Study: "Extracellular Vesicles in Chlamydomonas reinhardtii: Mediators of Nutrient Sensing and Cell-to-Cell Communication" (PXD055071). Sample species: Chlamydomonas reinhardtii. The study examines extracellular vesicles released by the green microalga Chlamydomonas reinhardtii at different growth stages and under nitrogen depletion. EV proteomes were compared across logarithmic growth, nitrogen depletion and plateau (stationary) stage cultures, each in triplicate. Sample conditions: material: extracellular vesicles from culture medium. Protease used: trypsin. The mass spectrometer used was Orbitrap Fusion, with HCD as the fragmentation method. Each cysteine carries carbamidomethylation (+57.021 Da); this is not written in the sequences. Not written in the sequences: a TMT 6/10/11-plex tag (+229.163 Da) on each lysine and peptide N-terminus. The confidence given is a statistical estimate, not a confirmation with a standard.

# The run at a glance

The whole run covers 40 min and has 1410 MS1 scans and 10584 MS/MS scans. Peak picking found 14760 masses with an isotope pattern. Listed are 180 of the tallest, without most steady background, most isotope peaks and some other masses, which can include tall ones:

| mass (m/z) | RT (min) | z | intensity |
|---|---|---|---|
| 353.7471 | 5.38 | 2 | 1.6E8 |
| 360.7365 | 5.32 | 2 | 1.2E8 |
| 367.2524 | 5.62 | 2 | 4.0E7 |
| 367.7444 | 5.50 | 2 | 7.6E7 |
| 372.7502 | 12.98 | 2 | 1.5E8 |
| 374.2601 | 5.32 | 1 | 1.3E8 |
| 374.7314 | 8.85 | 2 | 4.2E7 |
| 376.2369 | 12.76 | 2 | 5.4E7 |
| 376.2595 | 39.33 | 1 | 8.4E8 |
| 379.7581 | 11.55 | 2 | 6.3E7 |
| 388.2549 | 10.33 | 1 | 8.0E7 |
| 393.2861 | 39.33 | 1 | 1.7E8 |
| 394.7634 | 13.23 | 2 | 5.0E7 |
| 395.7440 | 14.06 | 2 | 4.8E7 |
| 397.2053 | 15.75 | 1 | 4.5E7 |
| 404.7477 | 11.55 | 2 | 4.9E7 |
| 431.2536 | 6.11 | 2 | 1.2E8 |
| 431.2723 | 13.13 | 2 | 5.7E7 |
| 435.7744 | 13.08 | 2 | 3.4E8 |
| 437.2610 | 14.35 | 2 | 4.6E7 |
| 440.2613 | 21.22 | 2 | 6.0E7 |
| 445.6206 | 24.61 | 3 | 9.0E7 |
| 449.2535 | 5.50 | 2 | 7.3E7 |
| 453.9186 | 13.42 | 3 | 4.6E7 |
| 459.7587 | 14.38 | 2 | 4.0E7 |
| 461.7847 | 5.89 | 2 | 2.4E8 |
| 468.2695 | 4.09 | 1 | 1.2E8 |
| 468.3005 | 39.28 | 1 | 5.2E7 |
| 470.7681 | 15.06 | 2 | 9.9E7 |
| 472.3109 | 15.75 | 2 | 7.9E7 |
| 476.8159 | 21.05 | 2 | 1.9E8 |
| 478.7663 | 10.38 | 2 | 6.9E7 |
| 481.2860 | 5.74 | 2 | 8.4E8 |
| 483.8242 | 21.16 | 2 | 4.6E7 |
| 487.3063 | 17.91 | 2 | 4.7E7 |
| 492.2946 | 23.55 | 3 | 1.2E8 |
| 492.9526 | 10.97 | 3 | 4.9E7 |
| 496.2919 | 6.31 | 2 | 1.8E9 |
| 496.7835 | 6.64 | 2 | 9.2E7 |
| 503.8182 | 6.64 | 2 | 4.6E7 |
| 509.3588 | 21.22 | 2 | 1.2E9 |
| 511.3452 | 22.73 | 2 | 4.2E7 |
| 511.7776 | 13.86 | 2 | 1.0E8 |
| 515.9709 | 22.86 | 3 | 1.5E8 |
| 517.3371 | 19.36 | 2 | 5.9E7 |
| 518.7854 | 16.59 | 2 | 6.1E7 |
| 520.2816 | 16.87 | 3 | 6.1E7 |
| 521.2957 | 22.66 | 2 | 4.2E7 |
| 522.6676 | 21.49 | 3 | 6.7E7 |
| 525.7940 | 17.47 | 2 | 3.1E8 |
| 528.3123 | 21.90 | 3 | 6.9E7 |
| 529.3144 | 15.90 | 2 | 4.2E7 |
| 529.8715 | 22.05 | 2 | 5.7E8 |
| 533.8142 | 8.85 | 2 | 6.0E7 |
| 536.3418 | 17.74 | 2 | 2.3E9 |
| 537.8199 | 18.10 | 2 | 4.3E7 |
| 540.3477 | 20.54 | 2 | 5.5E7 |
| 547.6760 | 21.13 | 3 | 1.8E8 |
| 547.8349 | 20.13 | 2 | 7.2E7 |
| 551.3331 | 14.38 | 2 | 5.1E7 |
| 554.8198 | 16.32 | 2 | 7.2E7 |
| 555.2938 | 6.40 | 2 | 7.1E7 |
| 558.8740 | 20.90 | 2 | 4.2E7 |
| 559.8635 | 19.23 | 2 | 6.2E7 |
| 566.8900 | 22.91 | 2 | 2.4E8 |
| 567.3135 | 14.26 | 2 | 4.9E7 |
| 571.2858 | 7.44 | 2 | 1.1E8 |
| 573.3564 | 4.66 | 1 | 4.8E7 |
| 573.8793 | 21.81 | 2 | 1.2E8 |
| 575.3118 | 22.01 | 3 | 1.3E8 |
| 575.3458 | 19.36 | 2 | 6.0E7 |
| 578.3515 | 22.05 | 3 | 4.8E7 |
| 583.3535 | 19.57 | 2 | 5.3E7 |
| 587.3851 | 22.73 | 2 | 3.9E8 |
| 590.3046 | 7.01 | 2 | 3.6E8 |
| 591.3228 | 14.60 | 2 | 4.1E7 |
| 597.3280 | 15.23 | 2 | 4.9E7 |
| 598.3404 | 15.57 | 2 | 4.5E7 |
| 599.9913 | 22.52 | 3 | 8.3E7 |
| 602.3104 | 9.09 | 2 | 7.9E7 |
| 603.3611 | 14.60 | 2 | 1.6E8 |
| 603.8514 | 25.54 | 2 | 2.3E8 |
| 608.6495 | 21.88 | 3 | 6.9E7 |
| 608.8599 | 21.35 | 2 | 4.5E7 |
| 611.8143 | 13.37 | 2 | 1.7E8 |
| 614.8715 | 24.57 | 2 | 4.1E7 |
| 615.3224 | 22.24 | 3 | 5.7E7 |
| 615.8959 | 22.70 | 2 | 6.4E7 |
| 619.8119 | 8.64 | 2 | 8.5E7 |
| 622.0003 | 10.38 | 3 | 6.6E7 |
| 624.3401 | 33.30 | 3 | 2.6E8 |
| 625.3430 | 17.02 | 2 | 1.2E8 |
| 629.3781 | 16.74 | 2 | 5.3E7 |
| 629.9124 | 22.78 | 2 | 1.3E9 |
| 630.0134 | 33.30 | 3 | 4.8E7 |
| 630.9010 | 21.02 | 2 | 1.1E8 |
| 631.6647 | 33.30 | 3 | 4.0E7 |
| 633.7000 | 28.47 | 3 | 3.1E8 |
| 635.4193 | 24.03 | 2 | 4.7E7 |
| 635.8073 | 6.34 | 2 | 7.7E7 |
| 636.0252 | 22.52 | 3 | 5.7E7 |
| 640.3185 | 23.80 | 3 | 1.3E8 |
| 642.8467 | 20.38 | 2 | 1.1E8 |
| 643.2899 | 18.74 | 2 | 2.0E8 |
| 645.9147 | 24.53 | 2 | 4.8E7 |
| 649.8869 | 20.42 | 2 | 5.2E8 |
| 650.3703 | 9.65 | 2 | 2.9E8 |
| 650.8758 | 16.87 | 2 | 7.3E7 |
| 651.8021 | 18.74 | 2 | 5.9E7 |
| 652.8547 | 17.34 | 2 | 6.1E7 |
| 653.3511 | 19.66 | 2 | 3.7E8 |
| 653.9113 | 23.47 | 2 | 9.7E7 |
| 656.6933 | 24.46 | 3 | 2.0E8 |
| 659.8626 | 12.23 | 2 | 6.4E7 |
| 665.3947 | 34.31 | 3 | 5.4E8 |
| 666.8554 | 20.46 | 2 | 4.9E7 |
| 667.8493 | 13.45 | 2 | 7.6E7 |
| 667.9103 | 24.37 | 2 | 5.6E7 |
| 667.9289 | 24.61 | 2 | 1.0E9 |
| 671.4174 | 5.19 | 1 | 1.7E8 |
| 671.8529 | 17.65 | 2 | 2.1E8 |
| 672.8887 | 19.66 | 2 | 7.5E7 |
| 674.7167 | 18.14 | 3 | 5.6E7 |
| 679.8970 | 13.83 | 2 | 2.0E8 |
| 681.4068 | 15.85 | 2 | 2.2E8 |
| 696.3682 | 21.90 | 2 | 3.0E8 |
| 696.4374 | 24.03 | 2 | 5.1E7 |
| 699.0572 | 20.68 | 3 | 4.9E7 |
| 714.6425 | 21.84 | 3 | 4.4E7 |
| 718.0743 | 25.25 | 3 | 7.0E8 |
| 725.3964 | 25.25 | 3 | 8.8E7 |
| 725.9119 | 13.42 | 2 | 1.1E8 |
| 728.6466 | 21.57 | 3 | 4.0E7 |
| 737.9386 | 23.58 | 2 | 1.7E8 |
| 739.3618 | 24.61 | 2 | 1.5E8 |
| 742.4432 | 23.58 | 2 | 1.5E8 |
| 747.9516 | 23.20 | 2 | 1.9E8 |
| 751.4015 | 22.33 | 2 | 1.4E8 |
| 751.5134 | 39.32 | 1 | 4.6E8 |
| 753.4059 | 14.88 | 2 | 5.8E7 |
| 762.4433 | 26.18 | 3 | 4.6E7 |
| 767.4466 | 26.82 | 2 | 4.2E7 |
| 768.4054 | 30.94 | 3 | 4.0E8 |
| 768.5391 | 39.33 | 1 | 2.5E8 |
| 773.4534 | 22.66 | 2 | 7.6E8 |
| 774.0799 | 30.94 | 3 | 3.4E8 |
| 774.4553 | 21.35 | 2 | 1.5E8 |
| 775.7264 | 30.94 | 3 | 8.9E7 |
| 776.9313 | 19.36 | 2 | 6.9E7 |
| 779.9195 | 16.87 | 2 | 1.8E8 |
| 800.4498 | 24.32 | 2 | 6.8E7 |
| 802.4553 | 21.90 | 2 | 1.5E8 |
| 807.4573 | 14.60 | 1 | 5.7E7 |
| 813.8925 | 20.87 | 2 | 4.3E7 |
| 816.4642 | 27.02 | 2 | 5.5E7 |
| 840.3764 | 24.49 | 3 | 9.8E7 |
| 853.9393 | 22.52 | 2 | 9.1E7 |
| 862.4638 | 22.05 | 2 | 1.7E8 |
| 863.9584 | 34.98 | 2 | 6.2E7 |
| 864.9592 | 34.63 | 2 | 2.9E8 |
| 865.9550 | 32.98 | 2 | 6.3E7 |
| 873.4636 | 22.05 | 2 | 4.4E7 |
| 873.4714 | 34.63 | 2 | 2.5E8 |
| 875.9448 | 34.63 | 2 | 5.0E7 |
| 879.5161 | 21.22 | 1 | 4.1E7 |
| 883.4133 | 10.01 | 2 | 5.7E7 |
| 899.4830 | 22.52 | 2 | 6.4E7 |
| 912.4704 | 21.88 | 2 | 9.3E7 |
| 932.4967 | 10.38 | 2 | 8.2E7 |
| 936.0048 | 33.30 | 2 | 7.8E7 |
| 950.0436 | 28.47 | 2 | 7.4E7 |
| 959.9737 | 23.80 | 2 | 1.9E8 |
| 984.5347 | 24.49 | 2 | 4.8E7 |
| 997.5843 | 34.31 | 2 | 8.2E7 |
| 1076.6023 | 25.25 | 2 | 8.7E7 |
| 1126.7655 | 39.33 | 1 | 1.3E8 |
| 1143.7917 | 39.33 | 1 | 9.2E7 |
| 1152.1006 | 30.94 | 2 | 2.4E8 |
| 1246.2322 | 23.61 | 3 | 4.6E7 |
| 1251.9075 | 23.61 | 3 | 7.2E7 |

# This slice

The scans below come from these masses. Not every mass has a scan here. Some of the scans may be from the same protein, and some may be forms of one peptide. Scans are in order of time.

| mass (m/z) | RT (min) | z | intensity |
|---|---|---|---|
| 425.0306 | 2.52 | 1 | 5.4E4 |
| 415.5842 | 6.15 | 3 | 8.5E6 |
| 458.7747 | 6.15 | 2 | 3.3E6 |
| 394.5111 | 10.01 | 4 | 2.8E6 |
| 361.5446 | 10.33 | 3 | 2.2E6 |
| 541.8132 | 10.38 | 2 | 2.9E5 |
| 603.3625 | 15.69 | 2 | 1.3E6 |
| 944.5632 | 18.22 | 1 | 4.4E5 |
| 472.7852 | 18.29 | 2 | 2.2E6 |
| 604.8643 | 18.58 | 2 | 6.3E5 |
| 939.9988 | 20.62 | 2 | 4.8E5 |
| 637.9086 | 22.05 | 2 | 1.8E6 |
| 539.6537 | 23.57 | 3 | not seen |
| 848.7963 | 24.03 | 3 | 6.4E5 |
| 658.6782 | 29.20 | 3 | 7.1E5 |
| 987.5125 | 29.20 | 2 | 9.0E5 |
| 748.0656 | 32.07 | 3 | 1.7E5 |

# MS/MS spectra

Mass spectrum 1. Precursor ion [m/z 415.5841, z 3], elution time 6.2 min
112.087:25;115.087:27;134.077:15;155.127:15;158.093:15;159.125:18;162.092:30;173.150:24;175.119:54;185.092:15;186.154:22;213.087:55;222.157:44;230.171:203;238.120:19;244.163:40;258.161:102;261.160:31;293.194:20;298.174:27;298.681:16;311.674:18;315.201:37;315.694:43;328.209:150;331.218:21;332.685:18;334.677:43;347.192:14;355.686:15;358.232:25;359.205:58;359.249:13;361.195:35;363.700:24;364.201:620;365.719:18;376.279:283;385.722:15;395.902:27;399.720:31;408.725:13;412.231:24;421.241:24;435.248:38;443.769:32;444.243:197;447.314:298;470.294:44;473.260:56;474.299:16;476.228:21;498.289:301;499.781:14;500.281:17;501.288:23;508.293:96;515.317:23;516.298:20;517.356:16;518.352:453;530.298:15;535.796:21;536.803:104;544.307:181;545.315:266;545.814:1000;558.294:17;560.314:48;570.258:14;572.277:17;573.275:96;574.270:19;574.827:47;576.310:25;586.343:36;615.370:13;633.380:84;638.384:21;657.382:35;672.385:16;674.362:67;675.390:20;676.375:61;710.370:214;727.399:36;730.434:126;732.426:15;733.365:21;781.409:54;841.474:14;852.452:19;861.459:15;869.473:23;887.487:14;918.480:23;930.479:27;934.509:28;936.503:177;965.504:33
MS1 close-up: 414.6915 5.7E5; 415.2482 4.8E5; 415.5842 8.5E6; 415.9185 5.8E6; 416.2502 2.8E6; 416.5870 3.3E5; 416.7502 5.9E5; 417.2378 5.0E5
Peptide: ERPDAAK (prob. 0.99)
Protein: Phospholipid-transporting ATPase (CHLRE_12g536000v5, A0A2K3D560)
Marked peaks: y1 (376.279) | y2 (447.314) | y3 (518.352) | y4 (633.380) | y5 (730.434) | y5^2 (365.719) | y6^2 (443.769) | b2 (515.317) | b2^2 (258.161) | b4 (727.399) | b4^2 (364.201) | b5^2 (399.720) | b6 (869.473) | y1-NH3 (359.249) | y4-H2O (615.370) | b2-NH3 (498.289) | b3-NH3^2 (298.174) | b4-NH3 (710.370) | b4-NH3^2 (355.686) | b5-NH3 (781.409) | b6-NH3 (852.452) | a1 (331.218) | a6 (841.474) | imm. R-NH3 (112.087) | whole tag (230.171)

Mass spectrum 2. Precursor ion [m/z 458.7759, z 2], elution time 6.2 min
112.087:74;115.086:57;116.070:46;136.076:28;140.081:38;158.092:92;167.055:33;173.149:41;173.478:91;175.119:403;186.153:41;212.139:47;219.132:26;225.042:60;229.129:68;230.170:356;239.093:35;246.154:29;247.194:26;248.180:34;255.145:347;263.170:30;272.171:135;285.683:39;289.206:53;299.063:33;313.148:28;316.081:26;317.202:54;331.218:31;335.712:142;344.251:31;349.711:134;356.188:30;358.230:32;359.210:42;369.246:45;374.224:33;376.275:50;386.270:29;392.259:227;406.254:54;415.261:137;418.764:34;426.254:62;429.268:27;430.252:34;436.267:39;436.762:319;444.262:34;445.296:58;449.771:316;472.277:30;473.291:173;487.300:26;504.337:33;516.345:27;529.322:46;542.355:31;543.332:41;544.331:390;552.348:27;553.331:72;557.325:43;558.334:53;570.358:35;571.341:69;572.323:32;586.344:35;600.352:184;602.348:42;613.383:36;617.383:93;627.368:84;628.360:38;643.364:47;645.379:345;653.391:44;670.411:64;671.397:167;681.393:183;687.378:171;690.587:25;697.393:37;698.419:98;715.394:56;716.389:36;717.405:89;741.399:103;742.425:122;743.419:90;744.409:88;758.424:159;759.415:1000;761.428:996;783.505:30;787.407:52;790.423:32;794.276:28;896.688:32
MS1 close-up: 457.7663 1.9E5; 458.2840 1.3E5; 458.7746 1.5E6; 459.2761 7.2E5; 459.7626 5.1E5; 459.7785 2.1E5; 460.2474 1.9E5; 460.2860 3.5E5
Peptide: SGVATPR (prob. 0.75); else something unlisted (prob. 0.25)
Protein: C-type lectin domain-containing protein (CHLRE_06g309951v5, A0A2K3DRP3), if the peptide is right
Marked peaks: y1 (175.119) | y2 (272.171) | y4 (444.262) | y5 (543.332) | y6 (600.352) | b1 (317.202) | b2 (374.224) | b3 (473.291) | b4 (544.331) | b5 (645.379) | b6 (742.425) | y1-NH3 (158.092) | y2-NH3 (255.145) | y3-NH3 (356.188) | y4-H2O (426.254) | b5-H2O (627.368) | a1 (289.206) | a3 (445.296) | a5 (617.383) | parent-H2O^2 (449.771) | imm. R-NH3 (112.087) | whole tag (230.170)

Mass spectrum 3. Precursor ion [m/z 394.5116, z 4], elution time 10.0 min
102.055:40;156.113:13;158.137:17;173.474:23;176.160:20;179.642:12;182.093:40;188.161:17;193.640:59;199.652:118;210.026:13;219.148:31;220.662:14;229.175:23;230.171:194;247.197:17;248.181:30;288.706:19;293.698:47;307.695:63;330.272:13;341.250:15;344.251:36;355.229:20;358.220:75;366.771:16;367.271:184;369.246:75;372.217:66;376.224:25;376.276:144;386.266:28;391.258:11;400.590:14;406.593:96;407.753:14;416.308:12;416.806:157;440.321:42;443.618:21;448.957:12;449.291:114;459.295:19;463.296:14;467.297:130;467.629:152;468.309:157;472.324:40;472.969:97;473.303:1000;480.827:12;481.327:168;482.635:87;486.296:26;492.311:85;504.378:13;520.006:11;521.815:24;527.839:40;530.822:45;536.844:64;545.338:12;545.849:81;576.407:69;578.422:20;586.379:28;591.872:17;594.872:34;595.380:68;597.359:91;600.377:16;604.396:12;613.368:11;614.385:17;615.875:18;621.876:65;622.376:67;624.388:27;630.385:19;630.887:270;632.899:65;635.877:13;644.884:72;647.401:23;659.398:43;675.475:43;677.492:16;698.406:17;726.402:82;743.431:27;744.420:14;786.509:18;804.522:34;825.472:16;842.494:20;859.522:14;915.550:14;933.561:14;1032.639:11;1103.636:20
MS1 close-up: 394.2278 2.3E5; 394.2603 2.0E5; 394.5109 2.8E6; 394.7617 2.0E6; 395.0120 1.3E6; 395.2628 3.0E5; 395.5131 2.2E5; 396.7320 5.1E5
Peptide: RVEEVKK (prob. 0.99)
Protein: Peroxisomal biogenesis factor 11 (CHLRE_06g263300v5, A0A2K3DMT5)
Marked peaks: y1 (376.276) | y2^2 (367.271) | y3^2 (416.806) | y4^2 (481.327) | y5^2 (545.849) | y6^2 (595.380) | b1^2 (193.640) | b3 (614.385) | b3^2 (307.695) | b4 (743.431) | b4^2 (372.217) | b5 (842.494) | b6^2 (600.377) | b6^3 (400.590) | y4-H2O^2 (472.324) | y5-H2O^2 (536.844) | b2-NH3 (468.309) | b3-NH3 (597.359) | b4-NH3 (726.402) | b5-NH3 (825.472) | b6-NH3^2 (591.872) | internal EVK (586.379) | imm. E (102.055) | whole tag (230.171)

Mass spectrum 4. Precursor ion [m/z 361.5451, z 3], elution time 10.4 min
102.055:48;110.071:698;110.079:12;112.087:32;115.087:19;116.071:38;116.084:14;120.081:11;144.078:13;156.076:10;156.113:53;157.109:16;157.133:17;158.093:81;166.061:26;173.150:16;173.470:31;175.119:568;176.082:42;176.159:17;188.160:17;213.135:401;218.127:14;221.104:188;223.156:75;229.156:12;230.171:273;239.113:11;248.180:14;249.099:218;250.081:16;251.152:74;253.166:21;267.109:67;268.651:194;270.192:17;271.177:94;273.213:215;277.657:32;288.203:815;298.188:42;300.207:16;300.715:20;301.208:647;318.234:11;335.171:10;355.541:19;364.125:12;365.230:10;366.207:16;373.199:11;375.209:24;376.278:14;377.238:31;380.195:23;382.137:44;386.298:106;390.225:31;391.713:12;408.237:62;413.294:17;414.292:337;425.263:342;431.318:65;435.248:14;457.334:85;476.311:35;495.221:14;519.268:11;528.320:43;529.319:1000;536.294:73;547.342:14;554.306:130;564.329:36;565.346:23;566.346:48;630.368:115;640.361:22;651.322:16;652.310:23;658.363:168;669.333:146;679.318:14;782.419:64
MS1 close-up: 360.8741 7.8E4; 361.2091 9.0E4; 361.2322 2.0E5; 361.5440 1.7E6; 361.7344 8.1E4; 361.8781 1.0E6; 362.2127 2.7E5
Peptide: ALDEHLR (prob. 0.99)
Protein: Uncharacterized protein (CHLRE_13g584200v5, A8HU96)
Marked peaks: y1 (175.119) | y2 (288.203) | y3 (425.263) | y3^2 (213.135) | y4 (554.306) | y4^2 (277.657) | y5 (669.333) | y5^2 (335.171) | y6 (782.419) | y6^2 (391.713) | b1 (301.208) | b2 (414.292) | b3 (529.319) | b4 (658.363) | y1-H2O (157.109) | y1-NH3 (158.093) | y2-H2O (270.192) | y2-NH3 (271.177) | y3-NH3 (408.237) | y4-H2O (536.294) | y4-H2O^2 (268.651) | y5-H2O (651.322) | y5-NH3 (652.310) | a1 (273.213) | a2 (386.298) | a4 (630.368) | parent-H2O^3 (355.541) | internal HL-CO (223.156) | internal EH-CO (239.113) | internal EH-H2O (249.099) | internal HL (251.152) | internal EH (267.109) | internal DEH-H2O (364.125) | internal EHL (380.195) | internal DEH (382.137) | internal LDEH (495.221) | imm. E (102.055) | imm. H (110.071) | imm. R-NH3 (112.087) | whole tag (230.171)

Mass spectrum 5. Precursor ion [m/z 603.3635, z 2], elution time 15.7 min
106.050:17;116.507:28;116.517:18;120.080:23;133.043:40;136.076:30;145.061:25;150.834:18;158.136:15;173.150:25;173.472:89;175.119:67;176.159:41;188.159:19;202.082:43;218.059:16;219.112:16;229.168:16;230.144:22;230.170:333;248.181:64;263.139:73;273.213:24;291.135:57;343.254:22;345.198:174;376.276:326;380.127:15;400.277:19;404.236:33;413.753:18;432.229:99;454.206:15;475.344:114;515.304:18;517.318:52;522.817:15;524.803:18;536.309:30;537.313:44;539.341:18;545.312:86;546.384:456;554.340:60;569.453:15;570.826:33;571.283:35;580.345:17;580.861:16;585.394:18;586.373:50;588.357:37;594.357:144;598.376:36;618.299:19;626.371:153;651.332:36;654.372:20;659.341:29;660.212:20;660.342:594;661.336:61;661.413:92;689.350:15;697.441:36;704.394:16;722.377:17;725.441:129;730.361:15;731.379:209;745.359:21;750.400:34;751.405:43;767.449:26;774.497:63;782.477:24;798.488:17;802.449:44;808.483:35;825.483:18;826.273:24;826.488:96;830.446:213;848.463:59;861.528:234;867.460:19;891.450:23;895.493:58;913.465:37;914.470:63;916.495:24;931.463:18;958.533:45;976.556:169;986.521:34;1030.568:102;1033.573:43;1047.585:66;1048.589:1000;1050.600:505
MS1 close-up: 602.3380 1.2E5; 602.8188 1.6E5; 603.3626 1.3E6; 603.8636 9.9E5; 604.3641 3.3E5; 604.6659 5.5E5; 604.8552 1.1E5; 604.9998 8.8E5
Peptide: DSLDAVK (prob. 0.99)
Protein: Uncharacterized protein (CHLRE_12g509750v5, A8IKI9)
Marked peaks: y1 (376.276) | y2 (475.344) | y3 (546.384) | y4 (661.413) | y5 (774.497) | y6 (861.528) | b1 (345.198) | b2 (432.229) | b3 (545.312) | b4 (660.342) | b5 (731.379) | b6 (830.446) | a2 (404.236) | a3 (517.318) | a6 (802.449) | parent-H2O^2 (594.357) | whole tag (230.170)

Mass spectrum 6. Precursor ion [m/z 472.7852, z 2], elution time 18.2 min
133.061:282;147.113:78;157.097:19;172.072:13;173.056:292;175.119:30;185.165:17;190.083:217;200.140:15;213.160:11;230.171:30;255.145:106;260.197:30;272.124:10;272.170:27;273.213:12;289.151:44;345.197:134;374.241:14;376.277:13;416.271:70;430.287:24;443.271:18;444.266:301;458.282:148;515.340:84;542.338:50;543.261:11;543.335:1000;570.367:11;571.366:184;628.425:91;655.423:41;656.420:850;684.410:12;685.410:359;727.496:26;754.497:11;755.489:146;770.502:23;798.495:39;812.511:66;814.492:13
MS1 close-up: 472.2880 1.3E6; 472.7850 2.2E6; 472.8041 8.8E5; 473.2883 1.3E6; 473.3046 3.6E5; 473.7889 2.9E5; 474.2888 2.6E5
Peptide: DVVIVGN (prob. 0.99)
Protein: 40S ribosomal protein S7 (CHLRE_12g498900v5, A8JGI9)
Marked peaks: y1 (133.061) | y2 (190.083) | y3 (289.151) | b1 (345.197) | b2 (444.266) | b3 (543.335) | b4 (656.420) | b5 (755.489) | b6 (812.511) | y2-H2O (172.072) | y2-NH3 (173.056) | y3-NH3 (272.124) | a2 (416.271) | a3 (515.340) | a4 (628.425) | a5 (727.496) | internal VG (157.097) | internal VI-CO (185.165) | internal VI (213.160) | whole tag (230.171)

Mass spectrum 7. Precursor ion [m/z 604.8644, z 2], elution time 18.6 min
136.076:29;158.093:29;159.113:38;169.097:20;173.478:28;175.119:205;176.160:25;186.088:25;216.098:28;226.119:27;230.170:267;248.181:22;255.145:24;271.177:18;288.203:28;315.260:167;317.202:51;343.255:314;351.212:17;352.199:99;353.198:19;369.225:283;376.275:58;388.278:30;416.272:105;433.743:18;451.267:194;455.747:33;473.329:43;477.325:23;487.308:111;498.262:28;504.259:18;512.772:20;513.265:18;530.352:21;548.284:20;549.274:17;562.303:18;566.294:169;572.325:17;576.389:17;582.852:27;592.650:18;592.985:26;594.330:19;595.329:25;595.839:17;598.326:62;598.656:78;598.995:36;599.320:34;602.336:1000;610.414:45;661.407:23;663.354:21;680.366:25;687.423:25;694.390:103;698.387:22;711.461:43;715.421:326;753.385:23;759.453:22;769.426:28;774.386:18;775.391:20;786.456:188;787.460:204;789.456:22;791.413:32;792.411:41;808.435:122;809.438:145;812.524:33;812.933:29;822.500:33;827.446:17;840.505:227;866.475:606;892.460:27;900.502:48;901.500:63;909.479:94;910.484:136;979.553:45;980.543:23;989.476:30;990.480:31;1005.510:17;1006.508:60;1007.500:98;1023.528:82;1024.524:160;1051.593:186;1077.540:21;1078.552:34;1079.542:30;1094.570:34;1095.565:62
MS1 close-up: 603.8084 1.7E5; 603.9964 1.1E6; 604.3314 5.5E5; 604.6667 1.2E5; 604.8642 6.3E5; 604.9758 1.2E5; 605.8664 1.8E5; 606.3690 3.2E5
Peptide: LPAVTEPPR (prob. 0.99)
Protein: Uncharacterized protein (CHLRE_12g509750v5, A8IKI9)
Marked peaks: y1 (175.119) | y3 (369.225) | y5 (599.320) | y6 (698.387) | y7 (769.426) | y8 (866.475) | y8^2 (433.743) | b1 (343.255) | b4 (610.414) | b5 (711.461) | b6 (840.505) | y1-NH3 (158.093) | y2-NH3 (255.145) | y3-H2O (351.212) | y3-NH3 (352.199) | b6-H2O (822.500) | a1 (315.260) | whole tag (230.170)

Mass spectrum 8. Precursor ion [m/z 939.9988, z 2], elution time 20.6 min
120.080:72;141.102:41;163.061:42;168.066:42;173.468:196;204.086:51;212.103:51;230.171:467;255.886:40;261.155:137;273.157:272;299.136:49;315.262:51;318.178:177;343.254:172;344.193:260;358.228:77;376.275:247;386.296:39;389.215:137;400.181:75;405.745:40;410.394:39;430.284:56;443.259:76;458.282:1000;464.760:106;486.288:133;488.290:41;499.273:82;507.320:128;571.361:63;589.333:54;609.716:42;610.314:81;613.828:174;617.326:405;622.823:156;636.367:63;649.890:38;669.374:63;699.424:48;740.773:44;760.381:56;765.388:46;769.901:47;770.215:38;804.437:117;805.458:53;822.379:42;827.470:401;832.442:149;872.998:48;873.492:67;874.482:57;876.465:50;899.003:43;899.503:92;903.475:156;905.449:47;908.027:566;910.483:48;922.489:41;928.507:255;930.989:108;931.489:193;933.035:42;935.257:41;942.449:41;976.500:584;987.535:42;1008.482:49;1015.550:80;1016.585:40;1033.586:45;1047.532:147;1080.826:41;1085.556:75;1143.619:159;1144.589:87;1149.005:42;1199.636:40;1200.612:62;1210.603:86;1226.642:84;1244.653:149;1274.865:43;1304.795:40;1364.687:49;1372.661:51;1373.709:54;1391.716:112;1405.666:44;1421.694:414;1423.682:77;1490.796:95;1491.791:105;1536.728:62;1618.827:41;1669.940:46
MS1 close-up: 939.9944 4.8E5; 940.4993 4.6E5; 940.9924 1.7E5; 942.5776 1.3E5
Peptide: LDPNYAPNEEMK (prob. 0.90)
Protein: Phospholipid-transporting ATPase (CHLRE_12g536000v5, A0A2K3D560)
Marked peaks: y1 (376.275) | y2 (507.320) | y3 (636.367) | y6 (976.500) | y7 (1047.532) | y8 (1210.603) | y10 (1421.694) | y11 (1536.728) | b1 (343.254) | b2 (458.282) | b4 (669.374) | b5 (832.442) | b6 (903.475) | b10 (1372.661) | a1 (315.262) | a2 (430.284) | parent-H2O^2 (930.989) | parent-NH3^2 (931.489) | whole tag (230.171)

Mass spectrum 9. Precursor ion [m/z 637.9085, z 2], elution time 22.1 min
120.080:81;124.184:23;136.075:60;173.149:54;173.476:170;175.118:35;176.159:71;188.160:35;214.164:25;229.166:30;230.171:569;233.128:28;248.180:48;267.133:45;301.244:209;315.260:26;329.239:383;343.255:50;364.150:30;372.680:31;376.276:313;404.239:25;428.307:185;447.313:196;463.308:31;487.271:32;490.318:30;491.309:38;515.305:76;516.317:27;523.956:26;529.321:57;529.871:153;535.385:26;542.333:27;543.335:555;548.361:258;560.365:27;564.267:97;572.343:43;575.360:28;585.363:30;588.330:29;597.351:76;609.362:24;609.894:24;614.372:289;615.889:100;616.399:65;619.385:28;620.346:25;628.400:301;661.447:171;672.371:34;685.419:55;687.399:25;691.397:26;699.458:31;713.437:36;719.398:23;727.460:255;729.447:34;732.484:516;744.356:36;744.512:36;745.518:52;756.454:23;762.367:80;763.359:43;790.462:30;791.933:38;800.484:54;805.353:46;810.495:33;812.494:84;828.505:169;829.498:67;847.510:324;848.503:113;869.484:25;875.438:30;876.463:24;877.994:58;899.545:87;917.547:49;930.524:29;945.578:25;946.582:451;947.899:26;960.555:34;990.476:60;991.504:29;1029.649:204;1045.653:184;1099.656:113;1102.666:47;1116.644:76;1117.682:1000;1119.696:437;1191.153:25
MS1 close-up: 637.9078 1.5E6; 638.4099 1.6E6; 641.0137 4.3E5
Peptide: VVDALTAK (prob. 0.99)
Protein: Uncharacterized protein (CHLRE_12g509750v5, A8IKI9)
Marked peaks: y1 (376.276) | y2 (447.313) | y3 (548.361) | y4 (661.447) | y5 (732.484) | y6 (847.510) | y7 (946.582) | b1 (329.239) | b2 (428.307) | b3 (543.335) | b4 (614.372) | b5 (727.460) | b6 (828.505) | b7 (899.545) | y6-H2O (829.498) | b6-H2O (810.495) | a1 (301.244) | a5 (699.458) | whole tag (230.171)

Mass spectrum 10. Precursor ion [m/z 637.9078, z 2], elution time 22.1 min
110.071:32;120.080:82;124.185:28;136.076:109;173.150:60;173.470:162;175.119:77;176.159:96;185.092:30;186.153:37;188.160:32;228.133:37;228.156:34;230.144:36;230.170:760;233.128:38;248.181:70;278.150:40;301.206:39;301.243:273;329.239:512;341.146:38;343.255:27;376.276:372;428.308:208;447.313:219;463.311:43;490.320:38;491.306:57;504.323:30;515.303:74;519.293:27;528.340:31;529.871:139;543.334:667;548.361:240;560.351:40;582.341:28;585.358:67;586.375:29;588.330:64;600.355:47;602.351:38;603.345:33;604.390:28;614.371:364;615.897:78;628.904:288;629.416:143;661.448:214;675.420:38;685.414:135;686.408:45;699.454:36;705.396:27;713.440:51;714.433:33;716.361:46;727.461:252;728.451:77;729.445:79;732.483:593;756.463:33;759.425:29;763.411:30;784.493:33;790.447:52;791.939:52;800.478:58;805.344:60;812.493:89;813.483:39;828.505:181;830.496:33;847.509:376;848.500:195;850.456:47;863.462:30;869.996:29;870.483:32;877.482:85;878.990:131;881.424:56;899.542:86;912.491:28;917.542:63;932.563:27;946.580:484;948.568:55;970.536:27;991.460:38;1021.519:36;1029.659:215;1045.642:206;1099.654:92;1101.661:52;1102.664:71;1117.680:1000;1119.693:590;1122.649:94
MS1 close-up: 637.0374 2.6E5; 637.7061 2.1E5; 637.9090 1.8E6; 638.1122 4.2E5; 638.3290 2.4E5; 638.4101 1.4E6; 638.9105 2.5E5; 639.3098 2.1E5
Same precursor as scan 9 and at about the same time. Shared peaks include that scan's b7, y1, y2, y3, y4, y5, y6 and y7.
Peptide: VVDALTAK (prob. 0.99)
Protein: Uncharacterized protein (CHLRE_12g509750v5, A8IKI9)
Marked peaks: y1 (376.276) | y2 (447.313) | y3 (548.361) | y4 (661.448) | y5 (732.483) | y6 (847.509) | y7 (946.580) | b1 (329.239) | b2 (428.308) | b3 (543.334) | b4 (614.371) | b5 (727.461) | b6 (828.505) | b7 (899.542) | a1 (301.243) | a4 (586.375) | parent-H2O^2 (628.904) | whole tag (230.170)

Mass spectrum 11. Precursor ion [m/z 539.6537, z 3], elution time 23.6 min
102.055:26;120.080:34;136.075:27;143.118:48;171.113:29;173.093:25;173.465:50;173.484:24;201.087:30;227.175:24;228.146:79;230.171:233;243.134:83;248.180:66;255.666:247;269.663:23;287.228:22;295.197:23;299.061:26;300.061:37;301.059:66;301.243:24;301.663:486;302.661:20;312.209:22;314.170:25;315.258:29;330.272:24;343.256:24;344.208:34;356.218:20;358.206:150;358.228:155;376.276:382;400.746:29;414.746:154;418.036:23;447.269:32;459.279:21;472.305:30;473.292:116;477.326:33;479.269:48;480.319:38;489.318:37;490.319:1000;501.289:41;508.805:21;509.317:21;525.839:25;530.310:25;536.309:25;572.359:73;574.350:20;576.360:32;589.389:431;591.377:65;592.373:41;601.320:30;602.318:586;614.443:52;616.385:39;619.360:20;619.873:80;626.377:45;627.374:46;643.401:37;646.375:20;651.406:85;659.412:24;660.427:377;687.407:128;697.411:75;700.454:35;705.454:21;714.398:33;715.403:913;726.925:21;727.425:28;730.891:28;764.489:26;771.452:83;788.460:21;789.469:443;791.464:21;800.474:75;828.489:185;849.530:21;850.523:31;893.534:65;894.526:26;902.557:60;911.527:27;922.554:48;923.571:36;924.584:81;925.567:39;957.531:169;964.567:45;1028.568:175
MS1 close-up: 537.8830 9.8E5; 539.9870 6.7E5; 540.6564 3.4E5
Peptide: QPM[Oxidation]LLEAVNK (prob. 0.99)
Protein: Peroxisomal biogenesis factor 11 (CHLRE_06g263300v5, A0A2K3DMT5)
Marked peaks: y1 (376.276) | y2 (490.319) | y3 (589.389) | y3^2 (295.197) | y4 (660.427) | y5 (789.469) | y6 (902.557) | b1 (358.228) | b3 (602.318) | b4 (715.403) | b5 (828.489) | b6 (957.531) | b7 (1028.568) | y2-NH3 (473.292) | y3-NH3 (572.359) | y4-NH3 (643.401) | y5-H2O (771.452) | b4-CH4SO (651.406) | b5-CH4SO (764.489) | b6-CH4SO (893.534) | b7-CH4SO (964.567) | a4 (687.407) | internal AV-CO (143.118) | internal AV (171.113) | internal EA-CO (173.093) | internal EA (201.087) | internal LL (227.175) | internal LE (243.134) | internal LEA (314.170) | internal LLE (356.218) | imm. E (102.055) | whole tag (230.171)

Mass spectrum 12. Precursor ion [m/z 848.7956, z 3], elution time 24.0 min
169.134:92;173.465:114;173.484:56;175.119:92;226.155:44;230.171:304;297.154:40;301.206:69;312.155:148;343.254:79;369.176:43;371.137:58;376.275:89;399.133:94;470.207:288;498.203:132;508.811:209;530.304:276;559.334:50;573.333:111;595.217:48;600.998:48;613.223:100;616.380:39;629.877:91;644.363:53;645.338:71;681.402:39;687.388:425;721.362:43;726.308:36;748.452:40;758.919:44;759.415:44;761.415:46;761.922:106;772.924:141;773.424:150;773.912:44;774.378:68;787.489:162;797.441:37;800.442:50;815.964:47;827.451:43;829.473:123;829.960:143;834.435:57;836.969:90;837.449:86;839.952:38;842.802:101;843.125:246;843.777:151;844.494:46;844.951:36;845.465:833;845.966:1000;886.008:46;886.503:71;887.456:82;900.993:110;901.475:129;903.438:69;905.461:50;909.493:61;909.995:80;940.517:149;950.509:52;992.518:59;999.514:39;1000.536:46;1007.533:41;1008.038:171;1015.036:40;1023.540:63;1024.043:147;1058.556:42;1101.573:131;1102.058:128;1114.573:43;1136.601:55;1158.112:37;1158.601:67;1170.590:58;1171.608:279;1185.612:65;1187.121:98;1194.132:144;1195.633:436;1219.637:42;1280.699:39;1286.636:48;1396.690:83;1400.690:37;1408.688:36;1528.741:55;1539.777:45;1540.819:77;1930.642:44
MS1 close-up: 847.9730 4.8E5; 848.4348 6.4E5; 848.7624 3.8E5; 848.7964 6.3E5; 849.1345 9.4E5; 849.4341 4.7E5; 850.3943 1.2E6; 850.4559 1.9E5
Peptide: ISNKDELDGNLLEDQGAVR (prob. 0.99)
Protein: Meckelin (CHLRE_13g584901v5, A0A2K3D0R2)
Marked peaks: y1 (175.119) | y5 (530.304) | y6 (645.338) | y7 (774.378) | y8 (887.456) | y9 (1000.536) | y10 (1114.573) | y11 (1171.608) | y12 (1286.636) | y14 (1528.741) | y18^2 (1101.573) | b1 (343.254) | b5^2 (508.811) | b6^2 (573.333) | b7^2 (629.877) | b8^2 (687.388) | b10^2 (772.924) | b11^2 (829.473) | b12^2 (886.008) | b13^2 (950.509) | b14^2 (1008.038) | b18^2 (1185.612) | y16-NH3^2 (992.518) | b14-NH3^2 (999.514) | parent-H2O^3 (842.802) | parent-NH3^3 (843.125) | whole tag (230.171) | b10^2 M+1 (773.424) | b12^2 M+1 (886.503)

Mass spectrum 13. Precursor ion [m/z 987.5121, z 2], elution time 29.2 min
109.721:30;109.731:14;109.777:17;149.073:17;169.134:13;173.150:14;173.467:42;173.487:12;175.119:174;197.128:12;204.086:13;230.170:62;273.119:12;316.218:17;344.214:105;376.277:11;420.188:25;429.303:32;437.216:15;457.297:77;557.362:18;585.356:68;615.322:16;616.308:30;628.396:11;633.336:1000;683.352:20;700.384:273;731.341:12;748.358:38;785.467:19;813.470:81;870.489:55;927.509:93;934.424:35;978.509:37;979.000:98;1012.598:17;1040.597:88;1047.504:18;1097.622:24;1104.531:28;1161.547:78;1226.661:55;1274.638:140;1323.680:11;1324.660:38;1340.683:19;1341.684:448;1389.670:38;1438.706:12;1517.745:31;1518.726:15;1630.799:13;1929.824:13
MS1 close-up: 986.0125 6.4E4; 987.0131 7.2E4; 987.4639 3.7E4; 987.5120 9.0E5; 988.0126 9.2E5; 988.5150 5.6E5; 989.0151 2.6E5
Peptide: NLQDLGGIGEDPVFDR (prob. 0.99)
Protein: C-type lectin domain-containing protein (CHLRE_06g309951v5, A0A2K3DRP3)
Marked peaks: y1 (175.119) | y3 (437.216) | y5 (633.336) | y6 (748.358) | y8 (934.424) | y9 (1047.504) | y10 (1104.531) | y11 (1161.547) | y12 (1274.638) | y13 (1389.670) | y14 (1517.745) | y15 (1630.799) | b1 (344.214) | b2 (457.297) | b3 (585.356) | b4 (700.384) | b5 (813.470) | b6 (870.489) | b7 (927.509) | b8 (1040.597) | b9 (1097.622) | b10 (1226.661) | b11 (1341.684) | y2-NH3 (273.119) | y3-NH3 (420.188) | y5-H2O (615.322) | y5-NH3 (616.308) | y6-NH3 (731.341) | b4-NH3 (683.352) | b11-H2O (1323.680) | b11-NH3 (1324.660) | a1 (316.218) | a2 (429.303) | a3 (557.362) | a8 (1012.598) | parent-H2O^2 (978.509) | parent-NH3^2 (979.000) | internal PV-CO (169.134) | internal PV (197.128) | whole tag (230.170)

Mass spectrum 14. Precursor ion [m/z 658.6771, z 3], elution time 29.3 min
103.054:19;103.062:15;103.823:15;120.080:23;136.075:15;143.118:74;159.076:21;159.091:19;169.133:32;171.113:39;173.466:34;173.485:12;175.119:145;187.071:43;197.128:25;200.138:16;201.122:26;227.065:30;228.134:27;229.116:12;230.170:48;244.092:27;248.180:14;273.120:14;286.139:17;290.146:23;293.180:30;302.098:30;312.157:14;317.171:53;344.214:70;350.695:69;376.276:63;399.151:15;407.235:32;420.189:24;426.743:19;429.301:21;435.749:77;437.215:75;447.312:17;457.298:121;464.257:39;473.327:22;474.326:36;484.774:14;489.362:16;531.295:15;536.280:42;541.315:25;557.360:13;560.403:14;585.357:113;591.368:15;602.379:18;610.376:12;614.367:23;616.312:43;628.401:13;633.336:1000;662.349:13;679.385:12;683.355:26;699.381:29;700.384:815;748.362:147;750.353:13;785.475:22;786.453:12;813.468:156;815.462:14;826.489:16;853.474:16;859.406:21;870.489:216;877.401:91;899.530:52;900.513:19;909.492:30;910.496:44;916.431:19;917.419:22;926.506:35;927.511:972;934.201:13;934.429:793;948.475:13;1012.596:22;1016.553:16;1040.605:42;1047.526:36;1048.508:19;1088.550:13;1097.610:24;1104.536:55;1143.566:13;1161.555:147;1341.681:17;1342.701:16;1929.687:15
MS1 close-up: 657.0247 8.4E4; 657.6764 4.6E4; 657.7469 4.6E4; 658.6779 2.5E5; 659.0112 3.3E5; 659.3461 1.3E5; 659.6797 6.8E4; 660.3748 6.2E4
Same neutral mass as scan 13, in a different charge state and at about the same time. Recurring here: scan 13's b11, y1, y3, y5, y6, y8, y10 and y11.
Peptide: NLQDLGGIGEDPVFDR (prob. 0.99)
Protein: C-type lectin domain-containing protein (CHLRE_06g309951v5, A0A2K3DRP3)
Marked peaks: y1 (175.119) | y2 (290.146) | y3 (437.215) | y4 (536.280) | y5 (633.336) | y5^2 (317.171) | y6 (748.362) | y7 (877.401) | y8 (934.429) | y10 (1104.536) | y11 (1161.555) | b1 (344.214) | b2 (457.298) | b3 (585.357) | b4 (700.384) | b5 (813.468) | b6 (870.489) | b7 (927.511) | b8 (1040.605) | b9 (1097.610) | b11 (1341.681) | y2-NH3 (273.120) | y3-NH3 (420.189) | y5-NH3 (616.312) | b4-NH3 (683.355) | b7-H2O (909.492) | a2 (429.301) | a3 (557.360) | a5 (785.475) | a8 (1012.596) | internal LG-CO (143.118) | internal GE-CO (159.076) | internal PV-CO (169.133) | internal LG (171.113) | internal GE (187.071) | internal PV (197.128) | internal DL-CO (201.122) | internal LGG (228.134) | internal DL (229.116) | internal QD (244.092) | internal DLG (286.139) | internal GED (302.098) | internal DPV (312.157) | internal GEDP (399.151) | imm. F (120.080) | whole tag (230.170)

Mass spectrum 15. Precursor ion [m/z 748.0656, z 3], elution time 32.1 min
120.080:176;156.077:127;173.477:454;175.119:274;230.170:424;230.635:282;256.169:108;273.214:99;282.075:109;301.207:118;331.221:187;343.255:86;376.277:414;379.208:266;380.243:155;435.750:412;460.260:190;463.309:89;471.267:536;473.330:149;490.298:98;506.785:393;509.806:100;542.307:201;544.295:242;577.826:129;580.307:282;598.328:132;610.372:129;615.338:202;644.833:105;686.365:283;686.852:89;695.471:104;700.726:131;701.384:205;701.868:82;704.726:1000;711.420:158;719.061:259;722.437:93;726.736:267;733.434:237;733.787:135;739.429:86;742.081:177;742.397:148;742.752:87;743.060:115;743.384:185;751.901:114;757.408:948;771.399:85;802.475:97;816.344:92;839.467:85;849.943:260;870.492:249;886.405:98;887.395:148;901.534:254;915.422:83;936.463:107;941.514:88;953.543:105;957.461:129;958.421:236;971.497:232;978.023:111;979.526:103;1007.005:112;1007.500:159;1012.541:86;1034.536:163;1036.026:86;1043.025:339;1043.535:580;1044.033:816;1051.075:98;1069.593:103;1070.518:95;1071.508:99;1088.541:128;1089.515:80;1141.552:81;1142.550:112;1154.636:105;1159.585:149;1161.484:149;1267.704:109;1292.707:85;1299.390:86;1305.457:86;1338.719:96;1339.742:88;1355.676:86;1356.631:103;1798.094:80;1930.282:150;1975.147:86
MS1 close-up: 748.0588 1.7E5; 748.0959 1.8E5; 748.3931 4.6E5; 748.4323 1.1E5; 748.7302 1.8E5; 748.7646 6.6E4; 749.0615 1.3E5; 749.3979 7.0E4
Peptide: AAGDAAALAAAALAAEEDERR (prob. 0.90)
Protein: C-type lectin domain-containing protein (CHLRE_06g309951v5, A0A2K3DRP3)
Marked peaks: y1 (175.119) | y2 (331.221) | y3 (460.260) | y3^2 (230.635) | y9 (1088.541) | y10 (1159.585) | y13^2 (686.852) | y14^2 (743.384) | y17^2 (849.943) | y20^2 (971.497) | b1 (301.207) | b4 (544.295) | b5 (615.338) | b6 (686.365) | b7 (757.408) | b8 (870.492) | b9 (941.514) | b12 (1154.636) | b13 (1267.704) | b20^2 (1034.536) | y6-NH3 (816.344) | y7-H2O (886.405) | y7-NH3 (887.395) | y8-NH3 (958.421) | y9-H2O (1070.518) | y9-NH3 (1071.508) | y10-H2O (1141.552) | y10-NH3 (1142.550) | y13-NH3 (1355.676) | a1 (273.214) | parent-NH3^3 (742.397) | internal AAL (256.169) | whole tag (230.170)

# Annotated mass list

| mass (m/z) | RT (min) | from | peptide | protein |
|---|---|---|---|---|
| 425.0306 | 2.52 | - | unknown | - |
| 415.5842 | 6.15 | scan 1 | ERPDAAK | Phospholipid-transporting ATPase (A0A2K3D560) |
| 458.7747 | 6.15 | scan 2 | SGVATPR (uncertain) | C-type lectin domain-containing protein (A0A2K3DRP3), if the peptide is right |
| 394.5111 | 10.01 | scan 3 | RVEEVKK | Peroxisomal biogenesis factor 11 (A0A2K3DMT5) |
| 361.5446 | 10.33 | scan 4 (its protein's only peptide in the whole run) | ALDEHLR | Uncharacterized protein (A8HU96) (rests on one peptide) |
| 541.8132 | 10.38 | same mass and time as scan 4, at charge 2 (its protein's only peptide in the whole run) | ALDEHLR | Uncharacterized protein (A8HU96) (rests on one peptide) |
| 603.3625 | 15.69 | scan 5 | DSLDAVK | Uncharacterized protein (A8IKI9) |
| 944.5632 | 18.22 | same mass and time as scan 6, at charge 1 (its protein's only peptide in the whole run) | DVVIVGN | 40S ribosomal protein S7 (A8JGI9) (rests on one peptide) |
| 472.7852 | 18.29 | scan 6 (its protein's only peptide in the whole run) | DVVIVGN | 40S ribosomal protein S7 (A8JGI9) (rests on one peptide) |
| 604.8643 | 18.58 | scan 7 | LPAVTEPPR | Uncharacterized protein (A8IKI9) |
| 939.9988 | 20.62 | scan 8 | LDPNYAPNEEMK | Phospholipid-transporting ATPase (A0A2K3D560) |
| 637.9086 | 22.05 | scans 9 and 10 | VVDALTAK | Uncharacterized protein (A8IKI9) |
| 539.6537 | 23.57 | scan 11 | QPM[Oxidation]LLEAVNK | Peroxisomal biogenesis factor 11 (A0A2K3DMT5) |
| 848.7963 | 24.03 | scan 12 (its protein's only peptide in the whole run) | ISNKDELDGNLLEDQGAVR | Meckelin (A0A2K3D0R2) (rests on one peptide) |
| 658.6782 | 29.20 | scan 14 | NLQDLGGIGEDPVFDR | C-type lectin domain-containing protein (A0A2K3DRP3) |
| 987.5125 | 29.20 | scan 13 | NLQDLGGIGEDPVFDR | C-type lectin domain-containing protein (A0A2K3DRP3) |
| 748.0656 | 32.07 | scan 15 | AAGDAAALAAAALAAEEDERR | C-type lectin domain-containing protein (A0A2K3DRP3) |

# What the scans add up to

- Scans 1 and 8: 2 peptides of Phospholipid-transporting ATPase (CHLRE_12g536000v5, A0A2K3D560). These scans cover residues 455-461 and 600-611 of its 1417 residues.
- Scans 3 and 11: 2 peptides of Peroxisomal biogenesis factor 11 (CHLRE_06g263300v5, A0A2K3DMT5). These scans cover residues 80-89 and 164-170 of its 234 residues.
- Scans 5, 7, 9 and 10: 3 peptides of Uncharacterized protein (CHLRE_12g509750v5, A8IKI9). These scans cover residues 57-65, 190-196 and 379-386 of its 485 residues.
- Scans 13, 14 and 15: 2 peptides of C-type lectin domain-containing protein (CHLRE_06g309951v5, A0A2K3DRP3). These scans cover residues 5786-5801 and 7234-7254 of its 7988 residues. Scan 2 may belong here too.